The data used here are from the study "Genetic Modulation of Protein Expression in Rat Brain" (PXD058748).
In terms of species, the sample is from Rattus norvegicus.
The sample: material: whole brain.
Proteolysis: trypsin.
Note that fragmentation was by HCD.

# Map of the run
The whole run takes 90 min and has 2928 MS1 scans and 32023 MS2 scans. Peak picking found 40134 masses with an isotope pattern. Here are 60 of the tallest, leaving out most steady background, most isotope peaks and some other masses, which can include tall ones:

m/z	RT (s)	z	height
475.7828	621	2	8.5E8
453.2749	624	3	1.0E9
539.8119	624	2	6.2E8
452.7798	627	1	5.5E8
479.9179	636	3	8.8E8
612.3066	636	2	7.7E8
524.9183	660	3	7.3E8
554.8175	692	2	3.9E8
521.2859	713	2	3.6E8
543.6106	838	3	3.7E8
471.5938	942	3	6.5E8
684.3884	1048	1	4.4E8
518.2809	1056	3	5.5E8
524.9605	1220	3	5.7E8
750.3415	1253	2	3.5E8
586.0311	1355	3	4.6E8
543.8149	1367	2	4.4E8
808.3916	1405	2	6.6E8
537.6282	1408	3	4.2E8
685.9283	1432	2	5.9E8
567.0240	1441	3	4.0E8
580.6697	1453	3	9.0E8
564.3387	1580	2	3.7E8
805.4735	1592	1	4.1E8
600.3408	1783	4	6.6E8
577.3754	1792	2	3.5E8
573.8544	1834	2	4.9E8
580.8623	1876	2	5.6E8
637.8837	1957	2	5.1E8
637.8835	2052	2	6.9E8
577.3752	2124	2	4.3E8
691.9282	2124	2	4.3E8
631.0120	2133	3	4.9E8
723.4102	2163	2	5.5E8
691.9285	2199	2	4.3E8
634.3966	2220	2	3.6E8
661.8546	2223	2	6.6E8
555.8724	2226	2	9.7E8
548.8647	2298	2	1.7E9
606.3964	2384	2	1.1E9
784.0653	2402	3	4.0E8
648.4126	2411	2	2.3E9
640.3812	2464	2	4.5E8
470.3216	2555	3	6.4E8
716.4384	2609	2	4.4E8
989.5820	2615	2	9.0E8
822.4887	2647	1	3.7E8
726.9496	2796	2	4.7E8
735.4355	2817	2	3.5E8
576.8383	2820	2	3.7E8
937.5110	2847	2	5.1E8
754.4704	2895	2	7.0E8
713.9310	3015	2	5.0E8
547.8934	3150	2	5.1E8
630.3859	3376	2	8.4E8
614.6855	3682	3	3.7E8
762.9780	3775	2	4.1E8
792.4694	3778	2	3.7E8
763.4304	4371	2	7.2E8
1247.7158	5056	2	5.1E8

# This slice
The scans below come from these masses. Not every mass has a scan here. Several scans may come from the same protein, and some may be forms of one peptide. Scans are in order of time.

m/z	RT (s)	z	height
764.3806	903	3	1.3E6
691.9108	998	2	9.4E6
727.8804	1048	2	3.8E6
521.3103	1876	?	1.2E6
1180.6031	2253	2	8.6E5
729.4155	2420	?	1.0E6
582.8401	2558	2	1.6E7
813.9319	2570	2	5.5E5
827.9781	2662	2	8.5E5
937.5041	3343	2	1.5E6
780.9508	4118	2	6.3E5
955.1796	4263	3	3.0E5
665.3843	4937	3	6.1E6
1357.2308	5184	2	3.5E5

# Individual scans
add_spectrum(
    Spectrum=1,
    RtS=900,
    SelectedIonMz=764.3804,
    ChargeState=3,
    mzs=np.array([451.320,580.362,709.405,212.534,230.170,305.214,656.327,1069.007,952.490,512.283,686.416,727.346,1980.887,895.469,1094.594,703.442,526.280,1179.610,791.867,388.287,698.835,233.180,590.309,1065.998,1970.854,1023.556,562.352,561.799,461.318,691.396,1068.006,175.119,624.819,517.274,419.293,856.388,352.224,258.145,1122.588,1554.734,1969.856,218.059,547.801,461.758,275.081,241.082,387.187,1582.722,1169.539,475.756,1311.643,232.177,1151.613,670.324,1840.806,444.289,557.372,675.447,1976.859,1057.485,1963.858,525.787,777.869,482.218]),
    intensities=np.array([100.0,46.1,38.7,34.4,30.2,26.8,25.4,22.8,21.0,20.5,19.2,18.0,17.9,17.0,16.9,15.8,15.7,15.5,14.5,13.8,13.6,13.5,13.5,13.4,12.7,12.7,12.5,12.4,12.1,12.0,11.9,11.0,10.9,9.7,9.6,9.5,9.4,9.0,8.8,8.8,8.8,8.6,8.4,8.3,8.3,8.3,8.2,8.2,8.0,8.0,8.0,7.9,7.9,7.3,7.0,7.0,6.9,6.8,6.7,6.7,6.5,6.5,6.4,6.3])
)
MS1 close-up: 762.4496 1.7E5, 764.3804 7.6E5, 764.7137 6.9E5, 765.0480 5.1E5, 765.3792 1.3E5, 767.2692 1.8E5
Ions assigned:
y1	451.320
y2	580.362
y3	709.405
y5	895.469
y6	952.490
y8	1169.539
b1	461.318
b3	703.442
b3^2	352.224
b5^2	475.756
b6^2	526.280
b7	1122.588
b7^2	561.799
b8	1179.610
b8^2	590.309
b9^2	670.324
b10^2	698.835
b11^2	727.346
b12	1582.722
b12^2	791.867
b13^2	856.388
b14	1840.806
y2-H2O	562.352
y3-H2O	691.396
b2-NH3	557.372
b3-NH3	686.416
b6-H2O^2	517.274
a3	675.447
a7	1094.594
a8	1151.613
a12	1554.734
int. GC[Carbamidomethyl]	218.059
int. GC[Carbamidomethyl]G	275.081
whole tag	305.214
Suggested sequence: [TMTpro]-RLESC[Carbamidomethyl]TAGC[Carbamidomethyl]GGEEEK[TMTpro] 0.99
Protein: Oxysterol-binding protein (Osbp2, D3ZHG4)

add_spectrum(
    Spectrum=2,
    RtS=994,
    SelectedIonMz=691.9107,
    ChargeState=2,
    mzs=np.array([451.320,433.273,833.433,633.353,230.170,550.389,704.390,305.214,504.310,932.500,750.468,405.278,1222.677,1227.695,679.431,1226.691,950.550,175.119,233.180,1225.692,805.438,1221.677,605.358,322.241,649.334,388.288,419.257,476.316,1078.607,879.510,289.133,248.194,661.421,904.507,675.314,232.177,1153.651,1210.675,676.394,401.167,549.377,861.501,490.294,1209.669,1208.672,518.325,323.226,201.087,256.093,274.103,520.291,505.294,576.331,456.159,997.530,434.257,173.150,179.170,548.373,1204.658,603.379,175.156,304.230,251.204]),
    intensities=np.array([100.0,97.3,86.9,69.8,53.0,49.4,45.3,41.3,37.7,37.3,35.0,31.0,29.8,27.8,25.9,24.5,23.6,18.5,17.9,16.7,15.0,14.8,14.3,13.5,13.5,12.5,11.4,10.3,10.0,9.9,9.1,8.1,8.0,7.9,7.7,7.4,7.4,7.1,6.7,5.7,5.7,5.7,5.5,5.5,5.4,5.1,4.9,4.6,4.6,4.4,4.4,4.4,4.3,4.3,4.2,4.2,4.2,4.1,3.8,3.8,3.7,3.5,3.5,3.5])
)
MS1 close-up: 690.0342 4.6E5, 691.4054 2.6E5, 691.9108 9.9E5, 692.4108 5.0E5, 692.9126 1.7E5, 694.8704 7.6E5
Ions assigned:
y1	451.320
y2	550.389
y3	679.431
y4	750.468
y5	879.510
y6	950.550
b1	433.273
b2	504.310
b3	633.353
b4	704.390
b5	833.433
b6	932.500
y3-H2O	661.421
y5-H2O	861.501
a1	405.278
a2	476.316
a3	605.358
a4	676.394
a5	805.438
a6	904.507
int. AE	201.087
int. AEAE	401.167
whole tag	305.214
Suggested sequence: [TMTpro]-QAEAEVK[TMTpro] 0.99
Protein: UBX domain-containing protein 4 (Ubxn4, Q5HZY0)

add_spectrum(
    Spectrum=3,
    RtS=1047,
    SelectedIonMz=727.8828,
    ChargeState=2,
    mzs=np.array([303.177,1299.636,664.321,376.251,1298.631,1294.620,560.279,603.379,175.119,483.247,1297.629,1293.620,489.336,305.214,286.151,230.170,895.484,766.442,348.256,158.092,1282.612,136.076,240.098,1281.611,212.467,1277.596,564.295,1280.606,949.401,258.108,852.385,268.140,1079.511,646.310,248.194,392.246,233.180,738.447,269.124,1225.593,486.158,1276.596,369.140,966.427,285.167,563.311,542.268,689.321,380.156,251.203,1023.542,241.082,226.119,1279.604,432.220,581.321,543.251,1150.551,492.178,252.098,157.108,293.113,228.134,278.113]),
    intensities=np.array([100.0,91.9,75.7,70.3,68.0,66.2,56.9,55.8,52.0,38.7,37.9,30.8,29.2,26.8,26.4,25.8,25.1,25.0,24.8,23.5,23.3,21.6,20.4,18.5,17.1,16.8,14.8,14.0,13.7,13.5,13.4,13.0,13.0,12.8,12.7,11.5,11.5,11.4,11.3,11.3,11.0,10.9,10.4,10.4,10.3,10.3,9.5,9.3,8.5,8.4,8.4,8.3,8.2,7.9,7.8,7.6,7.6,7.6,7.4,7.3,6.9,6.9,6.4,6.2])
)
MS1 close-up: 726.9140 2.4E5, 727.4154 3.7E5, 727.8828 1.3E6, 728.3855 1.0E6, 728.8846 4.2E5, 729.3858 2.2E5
Ions assigned:
y1	175.119
y2	303.177
y3	432.220
y4	560.279
y5	689.321
y6	852.385
y7	966.427
y8	1079.511
b1	376.251
b2	489.336
b3	603.379
b4	766.442
b5	895.484
b6	1023.542
y1-H2O	157.108
y1-NH3	158.092
y2-H2O	285.167
y2-NH3	286.151
y4-H2O	542.268
y4-NH3	543.251
y7-NH3	949.401
a1	348.256
a4	738.447
int. LN	228.134
int. EQ-H2O	240.098
int. EQ	258.108
int. NY	278.113
int. YE	293.113
imm(Y)	136.076
whole tag	305.214
Suggested sequence: [TMTpro]-ALNYEQEQR 0.99
Protein: Oxysterol-binding protein (Osbp2, D3ZHG4)

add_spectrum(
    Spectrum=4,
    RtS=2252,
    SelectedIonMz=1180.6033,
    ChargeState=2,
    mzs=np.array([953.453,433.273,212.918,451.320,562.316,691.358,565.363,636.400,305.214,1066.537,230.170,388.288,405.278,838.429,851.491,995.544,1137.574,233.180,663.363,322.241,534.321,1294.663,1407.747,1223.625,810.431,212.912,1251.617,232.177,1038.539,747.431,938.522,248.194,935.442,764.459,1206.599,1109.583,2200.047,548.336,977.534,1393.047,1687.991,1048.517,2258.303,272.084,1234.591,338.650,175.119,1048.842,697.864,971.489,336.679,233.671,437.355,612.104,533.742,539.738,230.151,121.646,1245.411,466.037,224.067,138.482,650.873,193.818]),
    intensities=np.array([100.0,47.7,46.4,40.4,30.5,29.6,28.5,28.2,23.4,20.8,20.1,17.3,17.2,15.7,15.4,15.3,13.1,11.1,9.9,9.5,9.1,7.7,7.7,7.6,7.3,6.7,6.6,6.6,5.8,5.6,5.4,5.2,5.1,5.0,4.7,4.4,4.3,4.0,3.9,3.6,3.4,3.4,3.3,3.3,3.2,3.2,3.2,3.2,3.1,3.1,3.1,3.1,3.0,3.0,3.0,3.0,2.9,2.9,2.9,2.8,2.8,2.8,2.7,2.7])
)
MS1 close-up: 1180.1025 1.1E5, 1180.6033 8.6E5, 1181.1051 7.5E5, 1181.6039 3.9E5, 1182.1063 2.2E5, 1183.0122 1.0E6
Ions assigned:
y1	451.320
y2	565.363
y3	636.400
y4	764.459
y5	851.491
y6	938.522
y7	995.544
y8	1109.583
y9	1223.625
y10	1294.663
y11	1407.747
b1	433.273
b2	562.316
b3	691.358
b4	838.429
b5	953.453
b6	1066.537
b7	1137.574
b8	1251.617
y2-NH3	548.336
y4-NH3	747.431
y7-H2O	977.534
y9-NH3	1206.599
b5-H2O	935.442
b6-H2O	1048.517
b8-NH3	1234.591
a1	405.278
a2	534.321
a3	663.363
a4	810.431
a6	1038.539
whole tag	305.214
Suggested sequence: [TMTpro]-QEEFDIANNGSSQANK[TMTpro] 0.99
Protein: Tripeptidyl-peptidase 2 (Tpp2, Q64560)

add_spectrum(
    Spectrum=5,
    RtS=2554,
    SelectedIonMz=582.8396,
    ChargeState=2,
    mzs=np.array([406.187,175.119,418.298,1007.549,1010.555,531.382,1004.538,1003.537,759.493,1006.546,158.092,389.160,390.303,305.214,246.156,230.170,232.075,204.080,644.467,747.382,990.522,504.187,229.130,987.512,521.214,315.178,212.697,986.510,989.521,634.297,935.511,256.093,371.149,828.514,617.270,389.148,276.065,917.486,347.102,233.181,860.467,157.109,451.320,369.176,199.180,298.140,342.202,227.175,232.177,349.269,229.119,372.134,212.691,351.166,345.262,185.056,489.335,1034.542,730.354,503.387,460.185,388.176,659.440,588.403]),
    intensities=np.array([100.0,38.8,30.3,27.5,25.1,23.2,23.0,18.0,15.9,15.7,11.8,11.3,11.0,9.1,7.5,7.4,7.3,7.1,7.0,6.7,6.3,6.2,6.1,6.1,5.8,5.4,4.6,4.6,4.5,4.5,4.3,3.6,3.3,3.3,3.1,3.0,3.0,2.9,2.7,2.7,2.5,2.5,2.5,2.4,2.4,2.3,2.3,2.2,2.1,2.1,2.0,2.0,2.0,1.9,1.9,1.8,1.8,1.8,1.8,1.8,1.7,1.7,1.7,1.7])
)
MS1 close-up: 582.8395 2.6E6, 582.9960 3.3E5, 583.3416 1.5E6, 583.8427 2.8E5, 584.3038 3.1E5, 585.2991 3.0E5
Ions assigned:
y1	175.119
y2	246.156
y3	406.187
y4	521.214
y5	634.297
y6	747.382
b1	418.298
b2	531.382
b3	644.467
b4	759.493
y1-H2O	157.109
y1-NH3	158.092
y2-NH3	229.130
y3-H2O	388.176
y3-NH3	389.160
y4-NH3	504.187
y5-NH3	617.270
y6-NH3	730.354
a1	390.303
a2	503.387
int. IL-CO	199.180
int. C[Carbamidomethyl]A-CO	204.080
int. IL	227.175
int. LD	229.119
int. C[Carbamidomethyl]A	232.075
int. DC[Carbamidomethyl]	276.065
int. ILD	342.202
int. DC[Carbamidomethyl]A	347.102
int. LDC[Carbamidomethyl]	389.148
int. LDC[Carbamidomethyl]A	460.185
whole tag	305.214
Suggested sequence: [TMTpro]-LILDC[Carbamidomethyl]AR 0.85; [TMTpro]-LLLDC[Carbamidomethyl]AR 0.10
The sequence fits with Ile and with Leu.
Protein: Transketolase (Tkt, P50137)

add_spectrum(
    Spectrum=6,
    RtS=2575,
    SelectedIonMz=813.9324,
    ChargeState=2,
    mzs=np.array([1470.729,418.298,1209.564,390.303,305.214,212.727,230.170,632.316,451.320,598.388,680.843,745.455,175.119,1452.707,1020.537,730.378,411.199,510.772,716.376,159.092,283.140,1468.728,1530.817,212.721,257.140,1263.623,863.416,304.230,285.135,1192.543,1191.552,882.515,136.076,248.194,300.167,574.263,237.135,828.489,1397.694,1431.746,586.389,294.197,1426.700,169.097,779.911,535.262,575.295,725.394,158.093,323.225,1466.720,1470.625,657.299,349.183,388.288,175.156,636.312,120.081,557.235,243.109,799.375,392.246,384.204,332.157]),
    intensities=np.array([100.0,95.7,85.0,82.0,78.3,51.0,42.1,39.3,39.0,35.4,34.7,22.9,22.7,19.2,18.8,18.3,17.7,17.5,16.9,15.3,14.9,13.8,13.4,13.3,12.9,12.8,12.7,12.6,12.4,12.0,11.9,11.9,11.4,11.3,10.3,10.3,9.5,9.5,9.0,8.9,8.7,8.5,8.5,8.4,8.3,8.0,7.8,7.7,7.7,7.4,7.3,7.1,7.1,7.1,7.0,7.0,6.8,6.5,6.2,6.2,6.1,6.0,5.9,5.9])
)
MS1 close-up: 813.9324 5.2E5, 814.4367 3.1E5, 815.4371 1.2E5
Ions assigned:
y1	175.119
y3	349.183
y4	535.262
y5	636.312
y6	799.375
y10	1209.564
b1	418.298
b3	586.389
b5	828.489
y1-NH3	158.093
y3-NH3	332.157
y10-H2O	1191.552
y10-NH3	1192.543
a1	390.303
int. PAN	283.140
int. PANQ	411.199
int. PANQY	574.263
imm(Y)	136.076
imm(W)	159.092
whole tag	305.214
Suggested sequence: [TMTpro]-LPANQYTWSSR 0.99
Protein: Tripeptidyl-peptidase 2 (Tpp2, Q64560)

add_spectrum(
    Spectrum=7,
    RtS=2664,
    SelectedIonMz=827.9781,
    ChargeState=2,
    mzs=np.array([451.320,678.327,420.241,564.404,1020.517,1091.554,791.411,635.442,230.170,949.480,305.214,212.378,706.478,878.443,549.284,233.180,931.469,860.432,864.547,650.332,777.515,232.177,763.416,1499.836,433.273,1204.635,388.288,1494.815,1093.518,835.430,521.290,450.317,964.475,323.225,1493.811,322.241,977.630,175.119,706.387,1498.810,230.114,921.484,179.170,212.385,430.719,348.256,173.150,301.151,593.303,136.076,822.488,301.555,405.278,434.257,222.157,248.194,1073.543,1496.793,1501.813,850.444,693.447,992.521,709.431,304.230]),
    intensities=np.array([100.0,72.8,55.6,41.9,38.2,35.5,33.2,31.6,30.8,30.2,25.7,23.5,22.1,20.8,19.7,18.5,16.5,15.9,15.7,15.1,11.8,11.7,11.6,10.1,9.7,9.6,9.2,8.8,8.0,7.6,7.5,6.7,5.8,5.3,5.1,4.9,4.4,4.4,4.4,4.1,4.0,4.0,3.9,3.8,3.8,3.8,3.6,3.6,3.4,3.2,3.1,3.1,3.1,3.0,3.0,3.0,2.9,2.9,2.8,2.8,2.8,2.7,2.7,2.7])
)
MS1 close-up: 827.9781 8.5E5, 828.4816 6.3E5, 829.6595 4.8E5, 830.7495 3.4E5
Ions assigned:
y1	451.320
y2	564.404
y3	635.442
y4	706.478
y5	777.515
y6	864.547
y7	977.630
b1	420.241
b2	549.284
b3	678.327
b4	791.411
b5	878.443
b6	949.480
b7	1020.517
b8	1091.554
b9	1204.635
b5-H2O	860.432
b6-H2O	931.469
b8-H2O	1073.543
a2	521.290
a3	650.332
a4	763.416
a5	850.444
a6	921.484
a7	992.521
int. SAA	230.114
int. SAAA	301.151
whole tag	305.214
Suggested sequence: [TMTpro]-DEEISAAAIK[TMTpro] 0.99
Protein: Rho-associated protein kinase 2 (Rock2, Q62868)
Probable second peptide in the scan: [TMTpro]-QC[Carbamidomethyl]LEEELK[TMTpro], 2+, precursor 828.96. Ions: b2 593.303, y3 693.447, b3 706.387, y4 822.488, b4 835.430, b5 964.475, b6 1093.518

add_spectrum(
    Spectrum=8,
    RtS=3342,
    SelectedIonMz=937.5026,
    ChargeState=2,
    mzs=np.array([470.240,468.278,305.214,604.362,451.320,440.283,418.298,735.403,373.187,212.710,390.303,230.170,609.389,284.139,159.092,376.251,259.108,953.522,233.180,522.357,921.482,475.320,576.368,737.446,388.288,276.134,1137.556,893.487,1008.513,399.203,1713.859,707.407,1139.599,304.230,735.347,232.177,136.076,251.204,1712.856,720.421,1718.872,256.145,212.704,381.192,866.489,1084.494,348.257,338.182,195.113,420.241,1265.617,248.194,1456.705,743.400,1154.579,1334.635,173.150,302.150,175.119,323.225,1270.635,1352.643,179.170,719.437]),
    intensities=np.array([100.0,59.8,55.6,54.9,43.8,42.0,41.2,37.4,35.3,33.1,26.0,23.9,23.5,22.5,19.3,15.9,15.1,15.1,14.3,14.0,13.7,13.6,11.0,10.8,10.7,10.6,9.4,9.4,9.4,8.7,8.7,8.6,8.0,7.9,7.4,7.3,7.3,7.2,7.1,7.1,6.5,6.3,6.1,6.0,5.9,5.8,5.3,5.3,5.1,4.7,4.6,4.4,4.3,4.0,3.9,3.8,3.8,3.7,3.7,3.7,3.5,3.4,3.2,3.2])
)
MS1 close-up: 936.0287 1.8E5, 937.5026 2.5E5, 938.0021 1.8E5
Ions assigned:
y1	451.320
y2	522.357
y3	609.389
y4	737.446
y5	866.489
y6	953.522
y7	1139.599
y8	1270.635
y10	1456.705
b1	418.298
b2	475.320
b3	604.362
b4	735.403
b5	921.482
b6	1008.513
b7	1137.556
b8	1265.617
b9	1352.643
y4-H2O	719.437
y4-NH3	720.421
b9-H2O	1334.635
a1	390.303
a3	576.368
a4	707.407
a5	893.487
imm(W)	159.092
whole tag	305.214
Suggested sequence: [TMTpro]-LGEMWSEQSAK[TMTpro] 0.99
Protein: High mobility group protein B2 (Hmgb2, P52925)

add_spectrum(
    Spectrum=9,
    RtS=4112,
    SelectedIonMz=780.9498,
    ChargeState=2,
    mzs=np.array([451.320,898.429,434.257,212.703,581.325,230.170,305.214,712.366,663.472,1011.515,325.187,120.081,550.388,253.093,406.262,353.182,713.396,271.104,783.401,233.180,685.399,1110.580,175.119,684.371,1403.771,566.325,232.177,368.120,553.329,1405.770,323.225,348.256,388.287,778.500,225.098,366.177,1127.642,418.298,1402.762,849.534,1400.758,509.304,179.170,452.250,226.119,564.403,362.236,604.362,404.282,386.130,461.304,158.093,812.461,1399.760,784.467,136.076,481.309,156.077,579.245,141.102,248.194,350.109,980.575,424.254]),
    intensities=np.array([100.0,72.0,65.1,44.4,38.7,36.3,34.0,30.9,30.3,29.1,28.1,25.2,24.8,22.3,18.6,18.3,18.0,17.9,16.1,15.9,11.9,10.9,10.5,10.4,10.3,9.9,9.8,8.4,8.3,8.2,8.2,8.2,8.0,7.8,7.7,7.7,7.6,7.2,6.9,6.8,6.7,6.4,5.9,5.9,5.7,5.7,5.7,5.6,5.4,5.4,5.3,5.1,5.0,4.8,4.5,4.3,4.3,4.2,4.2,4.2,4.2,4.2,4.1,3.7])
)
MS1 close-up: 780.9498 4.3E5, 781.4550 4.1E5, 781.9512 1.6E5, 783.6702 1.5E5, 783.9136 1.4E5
Ions assigned:
y1	451.320
y2	550.388
y3	663.472
y4	778.500
y5	849.534
y6	980.575
y7	1127.642
b1	434.257
b2	581.325
b3	712.366
b4	783.401
b5	898.429
b6	1011.515
b7	1110.580
a1	406.262
a2	553.329
a3	684.371
imm(F)	120.081
whole tag	305.214
Suggested sequence: [TMTpro]-EFMADLVK[TMTpro] 0.99
Protein: Metallophosphoesterase MPPED2 (Mpped2, B1WBP0)

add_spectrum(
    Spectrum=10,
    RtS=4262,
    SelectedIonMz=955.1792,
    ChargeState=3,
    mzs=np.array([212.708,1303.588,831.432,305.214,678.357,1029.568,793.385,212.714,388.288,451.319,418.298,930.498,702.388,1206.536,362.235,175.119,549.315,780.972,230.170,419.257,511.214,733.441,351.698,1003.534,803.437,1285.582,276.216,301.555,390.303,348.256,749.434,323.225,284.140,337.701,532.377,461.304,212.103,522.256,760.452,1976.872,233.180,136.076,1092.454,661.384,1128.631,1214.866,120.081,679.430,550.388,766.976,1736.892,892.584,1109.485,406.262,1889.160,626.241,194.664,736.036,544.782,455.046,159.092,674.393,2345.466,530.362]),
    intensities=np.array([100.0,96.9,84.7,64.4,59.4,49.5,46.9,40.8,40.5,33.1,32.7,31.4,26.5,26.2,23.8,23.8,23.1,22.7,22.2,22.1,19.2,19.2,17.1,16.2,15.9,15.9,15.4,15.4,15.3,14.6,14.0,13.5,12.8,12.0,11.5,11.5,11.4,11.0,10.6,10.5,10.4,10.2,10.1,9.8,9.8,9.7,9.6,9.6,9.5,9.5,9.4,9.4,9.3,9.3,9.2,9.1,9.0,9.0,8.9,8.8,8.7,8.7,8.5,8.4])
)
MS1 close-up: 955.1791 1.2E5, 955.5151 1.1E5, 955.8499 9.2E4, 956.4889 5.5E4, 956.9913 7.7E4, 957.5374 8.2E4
Ions assigned:
y1	175.119
y4	549.315
y5	678.357
y6	793.385
y9	1109.485
y10	1206.536
y11	1303.588
b1	362.235
b2	419.257
b4	702.388
b5	831.432
b6	930.498
b7	1029.568
b8	1128.631
b9^2	780.972
y9-NH3	1092.454
y11-H2O	1285.582
a4	674.393
a5	803.437
int. PN	212.103
int. PW	284.140
int. PPNSD	511.214
int. K[TMTpro]P	530.362
int. VK[TMTpro]	532.377
int. PPNSDD	626.241
imm(F)	120.081
imm(W)	159.092
whole tag	305.214
Suggested sequence: [TMTpro]-GGPWEVVVK[TMTpro]PPNSDDEFLNR 0.99
Protein: PNMA family member 3 (Pnma3, D3Z8Y9)

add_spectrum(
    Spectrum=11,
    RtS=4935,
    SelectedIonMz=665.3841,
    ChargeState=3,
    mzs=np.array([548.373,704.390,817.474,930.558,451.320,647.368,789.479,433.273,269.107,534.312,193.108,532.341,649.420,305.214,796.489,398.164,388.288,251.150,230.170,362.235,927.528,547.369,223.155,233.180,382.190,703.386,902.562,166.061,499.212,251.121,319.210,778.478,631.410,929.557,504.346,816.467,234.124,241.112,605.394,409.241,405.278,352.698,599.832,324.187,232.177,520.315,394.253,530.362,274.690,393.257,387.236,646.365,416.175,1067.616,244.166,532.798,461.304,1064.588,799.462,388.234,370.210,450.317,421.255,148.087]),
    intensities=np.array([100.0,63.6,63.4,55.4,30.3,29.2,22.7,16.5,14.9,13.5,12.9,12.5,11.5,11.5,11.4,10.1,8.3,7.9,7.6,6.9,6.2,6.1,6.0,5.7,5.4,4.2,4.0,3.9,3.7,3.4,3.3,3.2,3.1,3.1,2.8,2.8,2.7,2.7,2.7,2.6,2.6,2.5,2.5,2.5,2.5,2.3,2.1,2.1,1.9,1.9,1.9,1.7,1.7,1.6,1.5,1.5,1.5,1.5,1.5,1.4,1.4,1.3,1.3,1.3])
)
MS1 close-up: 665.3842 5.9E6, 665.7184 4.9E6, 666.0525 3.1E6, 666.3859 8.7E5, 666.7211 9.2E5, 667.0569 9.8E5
Ions assigned:
y1	451.320
y2	548.373
y2^2	274.690
y3	649.420
y4	796.489
y5	927.528
y6	1064.588
y6^2	532.798
b1	362.235
b2	433.273
b3	532.341
b4	647.368
b5	704.390
b6	817.474
b7	930.558
b8	1067.616
b8^2	534.312
b9^2	599.832
y2-H2O	530.362
y3-H2O	631.410
y4-H2O	778.478
b6-H2O	799.462
a2	405.278
a3	504.346
a6	789.479
a7	902.562
int. LH-CO	223.155
int. HM-CO	241.112
int. LH	251.150
int. HM	269.107
int. LHM	382.190
int. HMF	416.175
int. GILH	421.255
whole tag	305.214
Suggested sequence: [TMTpro]-GAVDGILHMFTPK[TMTpro] 0.99
Protein: Sodium-dependent neutral amino acid transporter SLC6A17 (Slc6a17, P31662)

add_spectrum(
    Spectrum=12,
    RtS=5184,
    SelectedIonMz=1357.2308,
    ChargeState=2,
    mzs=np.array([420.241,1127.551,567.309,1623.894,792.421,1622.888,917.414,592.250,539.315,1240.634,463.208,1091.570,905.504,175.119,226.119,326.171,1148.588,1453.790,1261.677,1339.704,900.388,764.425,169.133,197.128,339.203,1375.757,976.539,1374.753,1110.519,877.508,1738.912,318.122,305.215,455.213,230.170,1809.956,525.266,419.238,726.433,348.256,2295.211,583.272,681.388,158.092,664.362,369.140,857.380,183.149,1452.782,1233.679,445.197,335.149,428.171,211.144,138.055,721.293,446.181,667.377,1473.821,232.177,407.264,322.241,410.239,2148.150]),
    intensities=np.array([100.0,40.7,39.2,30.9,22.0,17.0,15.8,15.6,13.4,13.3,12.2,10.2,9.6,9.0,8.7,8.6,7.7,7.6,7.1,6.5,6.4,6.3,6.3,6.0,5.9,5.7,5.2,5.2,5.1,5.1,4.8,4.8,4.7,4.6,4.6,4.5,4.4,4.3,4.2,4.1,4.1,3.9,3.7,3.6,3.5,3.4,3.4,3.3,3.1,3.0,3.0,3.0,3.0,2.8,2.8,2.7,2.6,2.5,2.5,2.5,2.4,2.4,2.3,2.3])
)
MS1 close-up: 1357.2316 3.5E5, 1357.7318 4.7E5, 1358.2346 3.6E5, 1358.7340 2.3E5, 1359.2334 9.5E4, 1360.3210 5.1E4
Ions assigned:
y1	175.119
y2	335.149
y3	463.208
y4	592.250
y5	721.293
y7	917.414
y9	1127.551
y10	1240.634
y11	1339.704
y12	1452.782
y14	1622.888
b1	420.241
b2	567.309
b3	664.362
b4	792.421
b5	905.504
b6	976.539
b7	1091.570
b8	1148.588
b9	1261.677
b10	1374.753
b11	1473.821
y1-NH3	158.092
y2-NH3	318.122
y3-H2O	445.197
y3-NH3	446.181
y7-NH3	900.388
y9-NH3	1110.519
a2	539.315
a4	764.425
a5	877.508
a9	1233.679
int. PV-CO	169.133
int. IP-CO	183.149
int. PV	197.128
int. IP	211.144
int. PQ	226.119
int. PVE	326.171
int. PQL	339.203
int. PLPV	407.264
int. PQLA	410.239
int. PVEE	455.213
int. PQLAD	525.266
int. PVEEQ	583.272
whole tag	305.215
b10+i	1375.757
y14+i	1623.894
Suggested sequence: [TMTpro]-DFPQLADGLLVIPLPVEEQC[Carbamidomethyl]R 0.99
Protein: Astrotactin-2 (Astn2, A0A096MK06)

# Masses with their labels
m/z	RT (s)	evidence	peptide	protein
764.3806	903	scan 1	[TMTpro]-RLESC[Carbamidomethyl]TAGC[Carbamidomethyl]GGEEEK[TMTpro]	Osbp2
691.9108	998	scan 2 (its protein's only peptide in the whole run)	[TMTpro]-QAEAEVK[TMTpro]	Ubxn4 (rests on one peptide)
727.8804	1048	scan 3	[TMTpro]-ALNYEQEQR	Osbp2
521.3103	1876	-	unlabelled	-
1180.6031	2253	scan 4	[TMTpro]-QEEFDIANNGSSQANK[TMTpro]	Tpp2
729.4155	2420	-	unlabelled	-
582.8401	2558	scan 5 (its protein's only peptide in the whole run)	[TMTpro]-LILDC[Carbamidomethyl]AR	Tkt (rests on one peptide)
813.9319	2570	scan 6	[TMTpro]-LPANQYTWSSR	Tpp2
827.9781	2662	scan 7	[TMTpro]-DEEISAAAIK[TMTpro]	Rock2
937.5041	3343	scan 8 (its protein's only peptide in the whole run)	[TMTpro]-LGEMWSEQSAK[TMTpro]	Hmgb2 (rests on one peptide)
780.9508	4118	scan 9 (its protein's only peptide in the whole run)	[TMTpro]-EFMADLVK[TMTpro]	Mpped2 (rests on one peptide)
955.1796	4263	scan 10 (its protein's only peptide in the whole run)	[TMTpro]-GGPWEVVVK[TMTpro]PPNSDDEFLNR	Pnma3 (rests on one peptide)
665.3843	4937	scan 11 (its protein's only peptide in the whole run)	[TMTpro]-GAVDGILHMFTPK[TMTpro]	Slc6a17 (rests on one peptide)
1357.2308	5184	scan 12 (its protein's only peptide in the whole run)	[TMTpro]-DFPQLADGLLVIPLPVEEQC[Carbamidomethyl]R	Astn2 (rests on one peptide)

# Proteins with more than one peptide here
- Scans 1 and 3: 2 peptides of Oxysterol-binding protein (Osbp2, D3ZHG4). These scans cover residues 374-382 and 888-902 of its 947 residues.
- Scans 4 and 6: 2 peptides of Tripeptidyl-peptidase 2 (Tpp2, Q64560). These scans cover residues 153-168 and 402-412 of its 1249 residues.